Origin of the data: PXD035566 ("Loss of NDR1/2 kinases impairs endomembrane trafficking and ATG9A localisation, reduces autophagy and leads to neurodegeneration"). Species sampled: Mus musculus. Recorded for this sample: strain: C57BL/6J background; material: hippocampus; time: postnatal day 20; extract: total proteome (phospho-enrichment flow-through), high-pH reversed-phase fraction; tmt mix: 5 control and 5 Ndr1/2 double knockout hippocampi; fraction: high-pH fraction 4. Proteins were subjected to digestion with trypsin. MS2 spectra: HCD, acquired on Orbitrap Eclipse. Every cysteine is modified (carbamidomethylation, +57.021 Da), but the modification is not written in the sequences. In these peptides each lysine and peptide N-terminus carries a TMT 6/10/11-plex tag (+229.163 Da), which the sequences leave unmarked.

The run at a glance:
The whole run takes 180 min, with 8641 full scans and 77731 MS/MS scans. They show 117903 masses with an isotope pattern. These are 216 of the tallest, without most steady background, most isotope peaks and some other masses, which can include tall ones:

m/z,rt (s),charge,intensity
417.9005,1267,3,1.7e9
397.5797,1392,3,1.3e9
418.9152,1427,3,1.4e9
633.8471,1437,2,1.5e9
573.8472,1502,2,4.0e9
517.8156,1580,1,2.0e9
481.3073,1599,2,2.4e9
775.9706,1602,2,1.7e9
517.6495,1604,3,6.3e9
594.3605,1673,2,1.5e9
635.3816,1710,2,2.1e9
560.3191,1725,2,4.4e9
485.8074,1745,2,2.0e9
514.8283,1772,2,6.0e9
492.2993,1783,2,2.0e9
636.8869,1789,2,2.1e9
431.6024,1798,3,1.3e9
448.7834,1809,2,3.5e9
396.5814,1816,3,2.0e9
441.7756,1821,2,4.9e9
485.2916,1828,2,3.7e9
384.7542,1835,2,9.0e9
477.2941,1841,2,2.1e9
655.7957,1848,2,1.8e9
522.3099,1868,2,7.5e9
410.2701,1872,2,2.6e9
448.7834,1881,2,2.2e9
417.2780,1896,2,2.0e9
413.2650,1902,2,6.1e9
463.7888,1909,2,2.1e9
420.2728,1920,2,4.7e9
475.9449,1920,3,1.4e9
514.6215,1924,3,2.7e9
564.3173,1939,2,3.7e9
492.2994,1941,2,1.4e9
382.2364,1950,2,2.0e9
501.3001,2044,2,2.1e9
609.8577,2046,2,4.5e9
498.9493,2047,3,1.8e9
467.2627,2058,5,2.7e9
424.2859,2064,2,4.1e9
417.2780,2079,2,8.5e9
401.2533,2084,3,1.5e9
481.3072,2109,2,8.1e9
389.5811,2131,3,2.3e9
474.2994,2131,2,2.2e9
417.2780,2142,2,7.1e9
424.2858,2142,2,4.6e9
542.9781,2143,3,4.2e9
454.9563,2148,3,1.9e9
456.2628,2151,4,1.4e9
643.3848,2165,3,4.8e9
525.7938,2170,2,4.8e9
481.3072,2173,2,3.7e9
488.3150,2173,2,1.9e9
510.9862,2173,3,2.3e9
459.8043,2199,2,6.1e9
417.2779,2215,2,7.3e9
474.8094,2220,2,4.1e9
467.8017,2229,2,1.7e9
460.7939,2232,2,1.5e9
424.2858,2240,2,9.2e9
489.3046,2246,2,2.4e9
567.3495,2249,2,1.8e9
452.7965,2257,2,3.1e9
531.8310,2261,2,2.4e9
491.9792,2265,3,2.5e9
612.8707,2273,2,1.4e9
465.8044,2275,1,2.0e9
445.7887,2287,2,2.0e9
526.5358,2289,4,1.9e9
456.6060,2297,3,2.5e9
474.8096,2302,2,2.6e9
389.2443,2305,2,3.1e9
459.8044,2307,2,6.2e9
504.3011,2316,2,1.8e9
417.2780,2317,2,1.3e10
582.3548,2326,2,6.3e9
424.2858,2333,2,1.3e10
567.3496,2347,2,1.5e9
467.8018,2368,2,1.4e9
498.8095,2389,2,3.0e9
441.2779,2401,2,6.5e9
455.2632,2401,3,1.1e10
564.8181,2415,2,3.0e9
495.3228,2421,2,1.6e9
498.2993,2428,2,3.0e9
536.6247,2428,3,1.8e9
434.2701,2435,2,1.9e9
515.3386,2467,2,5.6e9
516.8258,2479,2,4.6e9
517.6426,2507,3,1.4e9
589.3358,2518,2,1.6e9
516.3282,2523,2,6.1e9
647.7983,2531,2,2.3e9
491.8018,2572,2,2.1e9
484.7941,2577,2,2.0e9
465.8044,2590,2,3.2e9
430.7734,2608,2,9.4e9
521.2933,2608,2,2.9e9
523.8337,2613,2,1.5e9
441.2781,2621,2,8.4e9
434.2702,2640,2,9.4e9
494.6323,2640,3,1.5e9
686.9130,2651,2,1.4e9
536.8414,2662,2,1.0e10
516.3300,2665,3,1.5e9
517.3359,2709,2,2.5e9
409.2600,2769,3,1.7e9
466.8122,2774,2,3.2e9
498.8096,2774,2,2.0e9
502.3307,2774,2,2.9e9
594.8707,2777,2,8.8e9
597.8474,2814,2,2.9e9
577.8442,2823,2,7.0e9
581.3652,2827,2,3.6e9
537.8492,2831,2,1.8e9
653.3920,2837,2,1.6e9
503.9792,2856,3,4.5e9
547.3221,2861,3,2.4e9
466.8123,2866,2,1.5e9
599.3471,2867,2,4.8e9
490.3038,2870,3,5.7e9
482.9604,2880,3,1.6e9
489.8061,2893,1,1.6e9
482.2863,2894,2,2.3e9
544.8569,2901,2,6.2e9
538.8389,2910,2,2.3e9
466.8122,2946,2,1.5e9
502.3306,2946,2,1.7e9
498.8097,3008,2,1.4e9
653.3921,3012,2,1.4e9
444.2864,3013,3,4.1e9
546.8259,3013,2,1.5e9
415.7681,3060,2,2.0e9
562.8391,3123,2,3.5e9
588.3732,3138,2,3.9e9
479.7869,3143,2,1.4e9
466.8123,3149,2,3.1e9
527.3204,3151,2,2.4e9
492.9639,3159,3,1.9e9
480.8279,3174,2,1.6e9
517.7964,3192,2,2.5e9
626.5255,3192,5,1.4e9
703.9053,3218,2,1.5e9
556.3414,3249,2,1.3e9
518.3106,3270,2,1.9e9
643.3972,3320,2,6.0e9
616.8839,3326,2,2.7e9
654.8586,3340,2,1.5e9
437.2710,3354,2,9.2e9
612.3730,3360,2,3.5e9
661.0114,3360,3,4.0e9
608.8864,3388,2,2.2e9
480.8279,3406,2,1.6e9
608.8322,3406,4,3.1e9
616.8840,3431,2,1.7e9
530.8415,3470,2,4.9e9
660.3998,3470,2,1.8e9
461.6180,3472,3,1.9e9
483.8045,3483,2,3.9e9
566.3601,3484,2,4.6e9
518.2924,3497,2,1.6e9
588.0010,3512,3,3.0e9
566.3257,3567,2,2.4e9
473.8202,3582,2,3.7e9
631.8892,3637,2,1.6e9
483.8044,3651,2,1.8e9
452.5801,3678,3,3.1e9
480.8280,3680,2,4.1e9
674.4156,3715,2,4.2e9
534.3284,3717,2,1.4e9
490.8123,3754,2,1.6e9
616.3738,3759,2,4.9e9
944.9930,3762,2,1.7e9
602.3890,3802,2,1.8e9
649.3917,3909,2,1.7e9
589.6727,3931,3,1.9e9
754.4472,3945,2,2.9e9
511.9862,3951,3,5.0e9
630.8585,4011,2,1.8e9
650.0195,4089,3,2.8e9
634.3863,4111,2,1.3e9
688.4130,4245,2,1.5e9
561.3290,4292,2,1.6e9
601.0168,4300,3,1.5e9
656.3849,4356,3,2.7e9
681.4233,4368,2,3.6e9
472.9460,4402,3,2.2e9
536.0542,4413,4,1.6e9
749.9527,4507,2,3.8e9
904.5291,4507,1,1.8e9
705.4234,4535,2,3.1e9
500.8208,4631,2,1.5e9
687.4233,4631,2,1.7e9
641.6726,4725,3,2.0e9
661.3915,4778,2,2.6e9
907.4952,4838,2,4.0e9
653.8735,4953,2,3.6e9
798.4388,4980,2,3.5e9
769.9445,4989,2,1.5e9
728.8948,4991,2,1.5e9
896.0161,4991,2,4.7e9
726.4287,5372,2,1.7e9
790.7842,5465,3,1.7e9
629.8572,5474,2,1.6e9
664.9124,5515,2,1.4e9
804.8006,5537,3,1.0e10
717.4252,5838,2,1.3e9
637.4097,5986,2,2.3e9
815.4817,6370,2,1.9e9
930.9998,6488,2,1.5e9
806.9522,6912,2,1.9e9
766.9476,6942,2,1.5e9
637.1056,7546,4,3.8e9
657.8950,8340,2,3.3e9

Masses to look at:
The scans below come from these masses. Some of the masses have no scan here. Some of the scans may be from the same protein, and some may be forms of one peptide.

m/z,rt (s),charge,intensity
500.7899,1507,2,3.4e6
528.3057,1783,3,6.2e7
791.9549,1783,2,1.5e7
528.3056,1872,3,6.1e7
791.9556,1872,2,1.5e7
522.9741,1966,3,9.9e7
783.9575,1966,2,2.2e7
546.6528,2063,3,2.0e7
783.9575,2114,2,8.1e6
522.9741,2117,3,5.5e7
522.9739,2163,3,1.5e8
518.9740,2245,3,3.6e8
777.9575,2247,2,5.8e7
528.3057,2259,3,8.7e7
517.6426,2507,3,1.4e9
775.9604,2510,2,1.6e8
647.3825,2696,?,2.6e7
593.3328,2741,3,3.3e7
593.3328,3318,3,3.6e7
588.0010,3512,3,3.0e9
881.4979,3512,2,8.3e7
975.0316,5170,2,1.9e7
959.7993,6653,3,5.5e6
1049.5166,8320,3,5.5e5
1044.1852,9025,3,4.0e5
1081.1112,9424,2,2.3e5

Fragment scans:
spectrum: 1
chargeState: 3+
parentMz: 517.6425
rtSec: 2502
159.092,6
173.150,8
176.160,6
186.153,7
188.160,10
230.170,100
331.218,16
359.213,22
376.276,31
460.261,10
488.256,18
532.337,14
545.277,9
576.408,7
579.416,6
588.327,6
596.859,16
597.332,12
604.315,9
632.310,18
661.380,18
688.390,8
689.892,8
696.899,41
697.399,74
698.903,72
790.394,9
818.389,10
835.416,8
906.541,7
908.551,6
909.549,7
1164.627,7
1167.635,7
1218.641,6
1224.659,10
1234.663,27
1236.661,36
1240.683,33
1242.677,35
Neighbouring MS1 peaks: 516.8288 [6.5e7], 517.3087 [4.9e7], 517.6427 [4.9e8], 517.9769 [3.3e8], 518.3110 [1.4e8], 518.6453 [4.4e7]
Putative IDs:
1) EEGSWKK, very high
From: Sodium/potassium-transporting ATPase subunit beta-1 (Atp1b1, P14094)
Interpreted peaks: 230.170 cleaved tag | 376.276 y1 | 359.213 b1 | 632.310 b4 | 488.256 b2 | 331.218 a1 | 596.859 y6^2+ | 532.337 y5^2+ | 460.261 a2 | 818.389 b5 | 790.394 a5 | 545.277 b3 | 604.315 a4 | 588.327 b6^2+ | 159.092 immonium W

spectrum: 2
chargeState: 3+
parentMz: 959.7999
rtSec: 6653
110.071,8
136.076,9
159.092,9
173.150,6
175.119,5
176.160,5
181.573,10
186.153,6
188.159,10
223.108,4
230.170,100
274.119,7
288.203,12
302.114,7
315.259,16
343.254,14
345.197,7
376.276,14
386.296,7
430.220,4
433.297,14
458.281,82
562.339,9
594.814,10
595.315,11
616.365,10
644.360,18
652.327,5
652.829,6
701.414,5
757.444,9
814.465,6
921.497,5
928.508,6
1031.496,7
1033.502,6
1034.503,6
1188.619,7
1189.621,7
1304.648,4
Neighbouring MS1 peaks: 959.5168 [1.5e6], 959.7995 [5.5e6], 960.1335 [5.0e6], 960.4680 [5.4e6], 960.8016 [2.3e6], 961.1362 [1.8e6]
Putative IDs:
1) LDWLGNCSGLNDDSYGYREGK, very high
From: Sodium/potassium-transporting ATPase subunit beta-1 (Atp1b1, P14094)
Interpreted peaks: 230.170 cleaved tag | 458.281 b2 | 644.360 b3 | 315.259 a1 | 343.254 b1 | 376.276 y1 | 433.297 y2 | 595.315 y8^2+ 13C | 594.814 y8^2+ | 616.365 a3 | 562.339 y3 | 757.444 b4 | 159.092 immonium W | 136.076 immonium Y | 274.119 DW-CO internal | 1189.621 y8 13C | 1188.619 y8 | 302.114 DW internal | 814.465 b5 | 928.508 b6 | 652.829 y9^2+ 13C | 652.327 y9^2+ | 701.414 y4-NH3 | 921.497 y6-NH3

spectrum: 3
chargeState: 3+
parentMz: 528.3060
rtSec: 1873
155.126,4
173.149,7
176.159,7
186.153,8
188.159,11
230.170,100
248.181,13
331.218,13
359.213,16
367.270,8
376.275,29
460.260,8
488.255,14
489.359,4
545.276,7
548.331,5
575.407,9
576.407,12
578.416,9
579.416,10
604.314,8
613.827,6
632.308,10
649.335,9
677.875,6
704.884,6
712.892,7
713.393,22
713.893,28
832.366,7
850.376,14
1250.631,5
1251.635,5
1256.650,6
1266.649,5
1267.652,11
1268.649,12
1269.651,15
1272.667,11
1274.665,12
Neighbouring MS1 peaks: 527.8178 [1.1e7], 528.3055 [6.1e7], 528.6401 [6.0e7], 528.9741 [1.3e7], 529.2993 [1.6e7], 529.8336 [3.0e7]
Against scan 1, this peptide measures about 31.99 Da heavier. Recurring here: scan 1's b1, b2, b3, b4 and y1. Shifted by that mass, divided by the ion's charge: scan 1's b5 to 850.376, y5^2+ to 548.331.
Putative IDs:
1) EEGSW[Dioxidation]KK, high
From: Sodium/potassium-transporting ATPase subunit beta-1 (Atp1b1, P14094)
Interpreted peaks: 230.170 cleaved tag | 376.275 y1 | 359.213 b1 | 850.376 b5 | 488.255 b2 | 331.218 a1 | 632.308 b4 | 367.270 y2^2+ | 460.260 a2 | 604.314 a4 | 545.276 b3 | 832.366 b5-H2O | 548.331 y5^2+

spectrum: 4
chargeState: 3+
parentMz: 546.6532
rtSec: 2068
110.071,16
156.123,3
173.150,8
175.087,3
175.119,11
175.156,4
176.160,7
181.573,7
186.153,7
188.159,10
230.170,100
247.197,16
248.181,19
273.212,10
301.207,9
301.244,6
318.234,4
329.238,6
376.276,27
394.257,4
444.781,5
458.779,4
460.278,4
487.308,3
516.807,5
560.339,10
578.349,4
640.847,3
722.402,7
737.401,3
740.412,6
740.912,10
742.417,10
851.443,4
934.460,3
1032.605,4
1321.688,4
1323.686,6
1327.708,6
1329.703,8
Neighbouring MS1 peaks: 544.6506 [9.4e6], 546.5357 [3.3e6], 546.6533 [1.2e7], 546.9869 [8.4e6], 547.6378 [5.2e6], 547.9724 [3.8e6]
Putative IDs:
1) AKEEGSW[Oxidation]K, high
From: Sodium/potassium-transporting ATPase subunit beta-1 (Atp1b1, P14094)
Interpreted peaks: 230.170 cleaved tag | 376.276 y1 | 560.339 y2-H2O | 273.212 a1 | 301.207 b1 | 722.402 y4 | 394.257 b3^2+ | 458.779 b4^2+ | 578.349 y2 | 851.443 y5

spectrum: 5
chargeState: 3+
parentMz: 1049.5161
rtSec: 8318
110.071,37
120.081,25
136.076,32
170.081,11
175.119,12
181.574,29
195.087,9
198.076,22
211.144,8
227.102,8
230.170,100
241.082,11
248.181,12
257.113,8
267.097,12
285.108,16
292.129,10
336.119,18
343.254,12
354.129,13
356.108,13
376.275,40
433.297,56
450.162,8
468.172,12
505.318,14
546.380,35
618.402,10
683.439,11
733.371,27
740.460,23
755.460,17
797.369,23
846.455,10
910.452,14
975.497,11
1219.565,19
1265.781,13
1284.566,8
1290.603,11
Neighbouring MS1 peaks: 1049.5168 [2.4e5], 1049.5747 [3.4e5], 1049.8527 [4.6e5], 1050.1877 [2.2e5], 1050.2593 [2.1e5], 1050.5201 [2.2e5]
Putative IDs:
1) M[Oxidation]SFGEIEEDAYQEDLGFSLGHLGK, high
From: U4/U6 small nuclear ribonucleoprotein Prp31 (Prpf31, Q8CCF0)
Interpreted peaks: 230.170 cleaved tag | 433.297 y2 | 376.275 y1 | 110.071 immonium H | 546.380 y3 | 136.076 immonium Y | 733.371 b5-CH4SO | 120.081 immonium F | 797.369 b5 | 740.460 y5 | 1219.565 b9-CH4SO | 910.452 b6 | 683.439 y4 | 975.497 b7-CH4SO | 1290.603 b10-CH4SO | 846.455 b6-CH4SO | 292.129 SFG internal

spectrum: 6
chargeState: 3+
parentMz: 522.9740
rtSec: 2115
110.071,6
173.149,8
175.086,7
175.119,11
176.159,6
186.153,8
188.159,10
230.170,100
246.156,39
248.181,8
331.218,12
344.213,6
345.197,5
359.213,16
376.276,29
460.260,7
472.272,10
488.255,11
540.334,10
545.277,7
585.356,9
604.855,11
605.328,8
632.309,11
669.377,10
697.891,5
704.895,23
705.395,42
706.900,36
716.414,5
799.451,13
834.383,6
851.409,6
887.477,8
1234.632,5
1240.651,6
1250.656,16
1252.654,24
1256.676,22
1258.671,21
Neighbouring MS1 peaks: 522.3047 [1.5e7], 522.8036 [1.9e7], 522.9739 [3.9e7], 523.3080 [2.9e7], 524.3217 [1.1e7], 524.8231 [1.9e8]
Compared with scan 1, the neutral mass is about 15.99 Da heavier. Recurring here: scan 1's b1, b2, b3, b4 and y1. Moved by the same mass, divided by the ion's charge: scan 1's b5 to 834.383, y5^2+ to 540.334, y6^2+ to 604.855.
Putative IDs:
1) EEGSW[Oxidation]KK, high
From: Sodium/potassium-transporting ATPase subunit beta-1 (Atp1b1, P14094)
Interpreted peaks: 230.170 cleaved tag | 376.276 y1 | 359.213 b1 | 331.218 a1 | 488.255 b2 | 604.855 y6^2+ | 632.309 b4 | 540.334 y5^2+ | 460.260 a2 | 545.277 b3 | 834.383 b5

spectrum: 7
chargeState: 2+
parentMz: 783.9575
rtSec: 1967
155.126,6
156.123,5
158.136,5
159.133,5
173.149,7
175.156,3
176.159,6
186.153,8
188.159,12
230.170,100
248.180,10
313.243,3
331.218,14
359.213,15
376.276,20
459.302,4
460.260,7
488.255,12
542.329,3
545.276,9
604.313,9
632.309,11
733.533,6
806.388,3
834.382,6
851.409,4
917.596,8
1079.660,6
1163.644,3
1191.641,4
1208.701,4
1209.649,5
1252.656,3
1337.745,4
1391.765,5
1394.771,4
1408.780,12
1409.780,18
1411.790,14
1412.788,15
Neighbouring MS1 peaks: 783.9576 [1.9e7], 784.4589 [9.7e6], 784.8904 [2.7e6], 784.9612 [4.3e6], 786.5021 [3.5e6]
The same neutral mass as scan 6, in a different charge state, but 2 min earlier. The peaks in common include that scan's b1, b2, b3, b4, b5 and y1.
Putative IDs:
1) EEGSW[Oxidation]KK, high
From: Sodium/potassium-transporting ATPase subunit beta-1 (Atp1b1, P14094)
Interpreted peaks: 230.170 cleaved tag | 376.276 y1 | 359.213 b1 | 331.218 a1 | 488.255 b2 | 632.309 b4 | 604.313 a4 | 545.276 b3 | 917.596 y3-H2O | 460.260 a2 | 733.533 y2 | 1079.660 y5 | 834.382 b5 | 1208.701 y6 | 1191.641 b6 | 806.388 a5 | 1163.644 a6

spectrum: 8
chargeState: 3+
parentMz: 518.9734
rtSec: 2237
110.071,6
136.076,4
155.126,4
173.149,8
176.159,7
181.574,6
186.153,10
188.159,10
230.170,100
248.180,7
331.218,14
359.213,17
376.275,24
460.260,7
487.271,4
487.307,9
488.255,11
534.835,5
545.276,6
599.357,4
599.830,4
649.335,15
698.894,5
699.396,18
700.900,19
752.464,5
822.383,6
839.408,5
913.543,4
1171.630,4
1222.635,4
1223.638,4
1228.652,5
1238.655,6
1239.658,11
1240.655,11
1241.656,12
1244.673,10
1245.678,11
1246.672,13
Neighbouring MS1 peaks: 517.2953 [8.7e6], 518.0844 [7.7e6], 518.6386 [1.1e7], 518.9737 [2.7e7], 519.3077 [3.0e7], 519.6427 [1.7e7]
Compared with scan 1, the neutral mass is about 3.99 Da heavier. The peaks in common include that scan's b1, b2, b3 and y1. Shifted by that mass: that scan's b5 to 822.383.
Putative IDs:
1) EEGSW[Trp->Kynurenin]KK, high
From: Sodium/potassium-transporting ATPase subunit beta-1 (Atp1b1, P14094)
Interpreted peaks: 230.170 cleaved tag | 376.275 y1 | 359.213 b1 | 331.218 a1 | 488.255 b2 | 460.260 a2 | 822.383 b5 | 545.276 b3

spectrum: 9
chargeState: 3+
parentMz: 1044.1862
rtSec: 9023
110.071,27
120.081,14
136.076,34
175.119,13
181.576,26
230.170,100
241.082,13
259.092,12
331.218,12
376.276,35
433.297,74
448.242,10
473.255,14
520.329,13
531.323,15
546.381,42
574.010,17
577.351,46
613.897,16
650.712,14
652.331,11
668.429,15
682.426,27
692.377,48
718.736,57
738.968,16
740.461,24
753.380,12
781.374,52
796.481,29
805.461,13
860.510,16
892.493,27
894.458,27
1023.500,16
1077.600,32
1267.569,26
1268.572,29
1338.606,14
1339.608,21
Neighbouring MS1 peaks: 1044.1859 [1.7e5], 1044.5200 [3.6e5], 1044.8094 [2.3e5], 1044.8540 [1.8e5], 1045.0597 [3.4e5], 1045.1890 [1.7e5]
Relative to scan 5, this peptide measures about 15.99 Da lighter. Shared peaks include scan 5's y1, y2, y3 and y5. Shifted by that mass: scan 5's b5 to 781.374, b6 to 894.458.
Putative IDs:
1) MSFGEIEEDAYQEDLGFSLGHLGK, high
From: U4/U6 small nuclear ribonucleoprotein Prp31 (Prpf31, Q8CCF0)
Interpreted peaks: 230.170 cleaved tag | 433.297 y2 | 781.374 b5 | 546.381 y3 | 376.276 y1 | 136.076 immonium Y | 1268.572 b9 13C | 894.458 b6 | 110.071 immonium H | 1267.569 b9 | 740.461 y5 | 1339.608 b10 13C | 1023.500 b7 | 1338.606 b10 | 120.081 immonium F | 753.380 a5 | 652.331 b4 | 448.242 b2

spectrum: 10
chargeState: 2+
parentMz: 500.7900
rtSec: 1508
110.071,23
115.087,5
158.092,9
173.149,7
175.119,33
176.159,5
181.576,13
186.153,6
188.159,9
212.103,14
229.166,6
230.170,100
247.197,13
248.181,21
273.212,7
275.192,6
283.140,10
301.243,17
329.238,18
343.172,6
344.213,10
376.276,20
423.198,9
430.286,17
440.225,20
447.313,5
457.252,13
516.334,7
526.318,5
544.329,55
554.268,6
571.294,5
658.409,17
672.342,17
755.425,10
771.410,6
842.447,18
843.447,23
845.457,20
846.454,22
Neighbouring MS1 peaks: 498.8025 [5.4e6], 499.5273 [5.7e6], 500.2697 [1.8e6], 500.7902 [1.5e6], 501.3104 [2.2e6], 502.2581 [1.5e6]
Putative IDs:
1) VTNPNAR, very high
From: Large ribosomal subunit protein eL32 (Rpl32, P62911)
Interpreted peaks: 230.170 cleaved tag | 544.329 b3 | 175.119 y1 | 440.225 y4-NH3 | 329.238 b1 | 430.286 b2 | 301.243 a1 | 672.342 y6 | 457.252 y4 | 755.425 b5 | 283.140 PNA internal | 158.092 y1-NH3 | 516.334 a3 | 343.172 y3-NH3 | 554.268 y5-NH3 | 526.318 b3-H2O | 571.294 y5

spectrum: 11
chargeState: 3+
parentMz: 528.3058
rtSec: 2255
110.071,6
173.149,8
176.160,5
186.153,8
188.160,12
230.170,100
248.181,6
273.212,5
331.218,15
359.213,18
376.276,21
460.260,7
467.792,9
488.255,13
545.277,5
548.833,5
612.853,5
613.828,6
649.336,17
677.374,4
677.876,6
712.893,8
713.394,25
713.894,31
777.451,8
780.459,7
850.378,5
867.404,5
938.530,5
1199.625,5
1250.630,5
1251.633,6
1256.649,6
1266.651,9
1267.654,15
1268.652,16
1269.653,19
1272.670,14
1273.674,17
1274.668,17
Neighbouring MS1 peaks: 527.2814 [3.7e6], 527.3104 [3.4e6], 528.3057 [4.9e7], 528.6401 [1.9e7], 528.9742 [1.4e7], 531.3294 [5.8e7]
Same precursor as scan 3, but 6 min later. Recurring here: scan 3's b1, b2, b3, b5 and y1.
Putative IDs:
1) EEGSW[Dioxidation]KK, high
From: Sodium/potassium-transporting ATPase subunit beta-1 (Atp1b1, P14094)
Interpreted peaks: 230.170 cleaved tag | 376.276 y1 | 359.213 b1 | 331.218 a1 | 488.255 b2 | 467.792 y3-NH3^2+ | 460.260 a2 | 612.853 y6^2+ | 545.277 b3 | 850.378 b5

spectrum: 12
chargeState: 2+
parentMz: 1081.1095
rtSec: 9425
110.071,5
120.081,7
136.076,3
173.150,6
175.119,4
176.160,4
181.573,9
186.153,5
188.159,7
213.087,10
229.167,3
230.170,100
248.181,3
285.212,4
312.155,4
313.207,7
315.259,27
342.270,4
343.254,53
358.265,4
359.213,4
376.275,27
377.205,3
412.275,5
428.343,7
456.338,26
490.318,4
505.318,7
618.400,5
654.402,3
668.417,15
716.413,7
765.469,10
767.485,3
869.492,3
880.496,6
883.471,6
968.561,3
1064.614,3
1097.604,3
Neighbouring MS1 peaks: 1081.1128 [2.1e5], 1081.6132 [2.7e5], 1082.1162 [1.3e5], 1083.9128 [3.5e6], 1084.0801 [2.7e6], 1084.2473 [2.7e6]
Putative IDs:
1) LLPDVNSEAIDFLEK, very high
From: Mitogen-activated protein kinase 4 (Mapk4, Q6P5G0)
Interpreted peaks: 230.170 cleaved tag | 343.254 b1 | 315.259 a1 | 376.275 y1 | 456.338 b2 | 668.417 b4 | 213.087 PD internal | 765.469 y4 | 428.343 a2 | 505.318 y2 | 120.081 immonium F | 880.496 y5 | 618.400 y3 | 312.155 PDV internal | 358.265 y1-H2O | 1064.614 y7 | 767.485 b5 | 1097.604 b8 | 968.561 b7

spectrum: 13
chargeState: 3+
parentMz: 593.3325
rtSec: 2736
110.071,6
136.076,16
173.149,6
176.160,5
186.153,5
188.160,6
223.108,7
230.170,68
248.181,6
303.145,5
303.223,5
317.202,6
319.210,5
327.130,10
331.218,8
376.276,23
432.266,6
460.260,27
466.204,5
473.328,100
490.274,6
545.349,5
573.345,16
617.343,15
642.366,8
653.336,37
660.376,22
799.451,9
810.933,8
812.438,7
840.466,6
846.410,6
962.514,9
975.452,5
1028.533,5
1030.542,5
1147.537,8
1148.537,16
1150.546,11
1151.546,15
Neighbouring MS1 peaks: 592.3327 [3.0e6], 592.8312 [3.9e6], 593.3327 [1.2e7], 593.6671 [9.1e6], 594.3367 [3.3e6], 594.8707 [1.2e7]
Putative IDs: unidentified

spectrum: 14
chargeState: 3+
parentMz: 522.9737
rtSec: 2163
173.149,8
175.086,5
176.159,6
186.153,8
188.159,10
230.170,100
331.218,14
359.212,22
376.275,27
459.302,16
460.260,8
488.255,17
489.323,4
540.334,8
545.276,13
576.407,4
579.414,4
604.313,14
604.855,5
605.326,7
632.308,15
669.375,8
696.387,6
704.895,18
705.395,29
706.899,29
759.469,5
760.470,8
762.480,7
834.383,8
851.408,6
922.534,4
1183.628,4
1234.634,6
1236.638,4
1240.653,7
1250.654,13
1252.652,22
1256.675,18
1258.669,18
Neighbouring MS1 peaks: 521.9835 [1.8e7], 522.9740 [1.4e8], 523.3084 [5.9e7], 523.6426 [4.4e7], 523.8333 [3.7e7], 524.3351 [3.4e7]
Same precursor as scan 6. The peaks in common include scan 6's b1, b2, b3, b4, b5, y1, y5^2+ and y6^2+.
Putative IDs:
1) EEGSW[Oxidation]KK, high
From: Sodium/potassium-transporting ATPase subunit beta-1 (Atp1b1, P14094)
Interpreted peaks: 230.170 cleaved tag | 376.275 y1 | 359.212 b1 | 488.255 b2 | 632.308 b4 | 331.218 a1 | 604.313 a4 | 545.276 b3 | 540.334 y5^2+ | 834.383 b5 | 460.260 a2 | 604.855 y6^2+

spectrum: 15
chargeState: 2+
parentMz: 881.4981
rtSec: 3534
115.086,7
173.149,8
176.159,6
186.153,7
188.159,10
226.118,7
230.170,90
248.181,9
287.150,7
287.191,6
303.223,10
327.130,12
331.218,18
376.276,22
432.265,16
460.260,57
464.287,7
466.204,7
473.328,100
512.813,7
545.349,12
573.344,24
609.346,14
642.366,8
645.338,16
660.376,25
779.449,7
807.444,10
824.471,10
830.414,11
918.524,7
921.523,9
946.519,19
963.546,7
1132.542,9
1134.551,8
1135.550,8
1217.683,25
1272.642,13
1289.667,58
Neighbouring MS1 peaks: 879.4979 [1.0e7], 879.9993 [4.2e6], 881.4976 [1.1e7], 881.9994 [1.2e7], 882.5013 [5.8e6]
Putative IDs:
1) TEISFRPNDPK, very high
From: Sodium/potassium-transporting ATPase subunit beta-1 (Atp1b1, P14094)
Interpreted peaks: 473.328 y2 | 230.170 cleaved tag | 1289.667 b9 | 460.260 b2 | 660.376 b4 | 573.344 b3 | 376.276 y1 | 946.519 b6-NH3 | 331.218 b1 | 645.338 b9^2+ | 432.265 a2 | 1272.642 b9-NH3 | 545.349 a3 | 327.130 PND internal | 303.223 a1 | 807.444 b5 | 642.366 b4-H2O | 779.449 a5 | 963.546 b6

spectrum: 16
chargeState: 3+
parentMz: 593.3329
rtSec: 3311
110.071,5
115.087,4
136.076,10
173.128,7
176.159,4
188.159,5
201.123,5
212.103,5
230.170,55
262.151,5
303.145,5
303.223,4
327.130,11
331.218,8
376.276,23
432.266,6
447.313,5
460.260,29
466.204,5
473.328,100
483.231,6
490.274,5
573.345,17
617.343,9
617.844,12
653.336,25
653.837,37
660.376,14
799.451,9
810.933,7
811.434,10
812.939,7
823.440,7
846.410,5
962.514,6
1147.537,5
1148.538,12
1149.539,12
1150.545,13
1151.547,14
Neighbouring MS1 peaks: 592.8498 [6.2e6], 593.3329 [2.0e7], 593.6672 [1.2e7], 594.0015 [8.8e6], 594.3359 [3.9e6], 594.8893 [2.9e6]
Putative IDs: unidentified

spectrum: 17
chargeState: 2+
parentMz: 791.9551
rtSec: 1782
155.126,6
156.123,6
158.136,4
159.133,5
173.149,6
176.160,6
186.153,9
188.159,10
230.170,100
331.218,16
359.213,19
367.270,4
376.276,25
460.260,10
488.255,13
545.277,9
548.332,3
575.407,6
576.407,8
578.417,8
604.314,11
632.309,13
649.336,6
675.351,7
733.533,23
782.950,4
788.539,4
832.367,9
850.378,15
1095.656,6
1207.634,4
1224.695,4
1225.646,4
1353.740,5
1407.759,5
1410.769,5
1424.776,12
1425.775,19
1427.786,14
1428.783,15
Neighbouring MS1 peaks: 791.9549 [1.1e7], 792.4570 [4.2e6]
The same neutral mass as scan 11, in a different charge state, but 8 min earlier. Shared peaks include that scan's b1, b2, b3, b5 and y1.
Putative IDs:
1) EEGSW[Dioxidation]KK, high
From: Sodium/potassium-transporting ATPase subunit beta-1 (Atp1b1, P14094)
Interpreted peaks: 230.170 cleaved tag | 376.276 y1 | 733.533 y2 | 359.213 b1 | 331.218 a1 | 850.378 b5 | 488.255 b2 | 632.309 b4 | 604.314 a4 | 460.260 a2 | 545.277 b3 | 832.367 b5-H2O | 1095.656 y5 | 1224.695 y6 | 1207.634 b6 | 782.950 parent-H2O^2+ | 548.332 y5^2+

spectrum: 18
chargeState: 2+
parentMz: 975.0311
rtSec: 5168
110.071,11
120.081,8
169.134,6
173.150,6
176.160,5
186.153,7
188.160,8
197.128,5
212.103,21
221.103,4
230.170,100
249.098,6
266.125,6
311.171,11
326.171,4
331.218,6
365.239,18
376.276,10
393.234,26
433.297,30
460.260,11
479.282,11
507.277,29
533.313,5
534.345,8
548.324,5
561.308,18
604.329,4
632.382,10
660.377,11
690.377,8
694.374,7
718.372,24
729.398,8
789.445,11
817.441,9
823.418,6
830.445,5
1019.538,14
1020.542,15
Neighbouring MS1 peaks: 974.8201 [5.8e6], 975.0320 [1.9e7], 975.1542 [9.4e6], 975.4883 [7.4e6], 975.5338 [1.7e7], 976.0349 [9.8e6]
Putative IDs:
1) YNPNVLPVQ[Deamidated]CTGK, very high
From: Sodium/potassium-transporting ATPase subunit beta-1 (Atp1b1, P14094)
Interpreted peaks: 230.170 cleaved tag | 433.297 y2 | 507.277 b2 | 393.234 b1 | 718.372 b4 | 365.239 a1 | 1020.542 y7 13C | 1019.538 y7 | 479.282 a2 | 311.171 PNV internal | 789.445 a5 | 376.276 y1 | 817.441 b5 | 690.377 a4 | 534.345 y3 | 694.374 y4 | 823.418 y5 | 326.171 PVQ[Deamidated] internal | 604.329 b3

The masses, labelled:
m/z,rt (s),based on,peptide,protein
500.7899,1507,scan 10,VTNPNAR,Rpl32
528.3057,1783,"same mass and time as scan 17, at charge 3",EEGSW[Dioxidation]KK,Atp1b1
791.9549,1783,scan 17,EEGSW[Dioxidation]KK,Atp1b1
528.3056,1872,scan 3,EEGSW[Dioxidation]KK,Atp1b1
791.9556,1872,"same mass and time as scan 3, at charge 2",EEGSW[Dioxidation]KK,Atp1b1
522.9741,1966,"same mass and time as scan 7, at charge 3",EEGSW[Oxidation]KK,Atp1b1
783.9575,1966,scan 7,EEGSW[Oxidation]KK,Atp1b1
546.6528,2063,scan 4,AKEEGSW[Oxidation]K,Atp1b1
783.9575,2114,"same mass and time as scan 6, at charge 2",EEGSW[Oxidation]KK,Atp1b1
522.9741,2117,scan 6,EEGSW[Oxidation]KK,Atp1b1
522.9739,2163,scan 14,EEGSW[Oxidation]KK,Atp1b1
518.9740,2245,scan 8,EEGSW[Trp->Kynurenin]KK,Atp1b1
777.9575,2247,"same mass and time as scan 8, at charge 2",EEGSW[Trp->Kynurenin]KK,Atp1b1
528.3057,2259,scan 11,EEGSW[Dioxidation]KK,Atp1b1
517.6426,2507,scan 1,EEGSWKK,Atp1b1
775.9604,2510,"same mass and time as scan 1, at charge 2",EEGSWKK,Atp1b1
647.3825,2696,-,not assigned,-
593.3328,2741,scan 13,not assigned,-
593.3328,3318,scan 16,not assigned,-
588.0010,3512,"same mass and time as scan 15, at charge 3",TEISFRPNDPK,Atp1b1
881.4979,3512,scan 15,TEISFRPNDPK,Atp1b1
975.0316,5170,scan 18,YNPNVLPVQ[Deamidated]CTGK,Atp1b1
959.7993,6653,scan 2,LDWLGNCSGLNDDSYGYREGK,Atp1b1
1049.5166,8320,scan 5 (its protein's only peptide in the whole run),M[Oxidation]SFGEIEEDAYQEDLGFSLGHLGK,Prpf31 (rests on one peptide)
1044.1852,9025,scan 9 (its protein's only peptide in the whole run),MSFGEIEEDAYQEDLGFSLGHLGK,Prpf31 (rests on one peptide)
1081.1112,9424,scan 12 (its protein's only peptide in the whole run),LLPDVNSEAIDFLEK,Mapk4 (rests on one peptide)

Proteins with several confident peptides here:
- Scans 1, 2, 3, 4, 6, 7, 8, 11, 14, 15, 17 and 18: 5 peptides of Sodium/potassium-transporting ATPase subunit beta-1 (Atp1b1, P14094). These scans cover residues 6-14, 86-96, 153-173 and 205-217 of its 304 residues.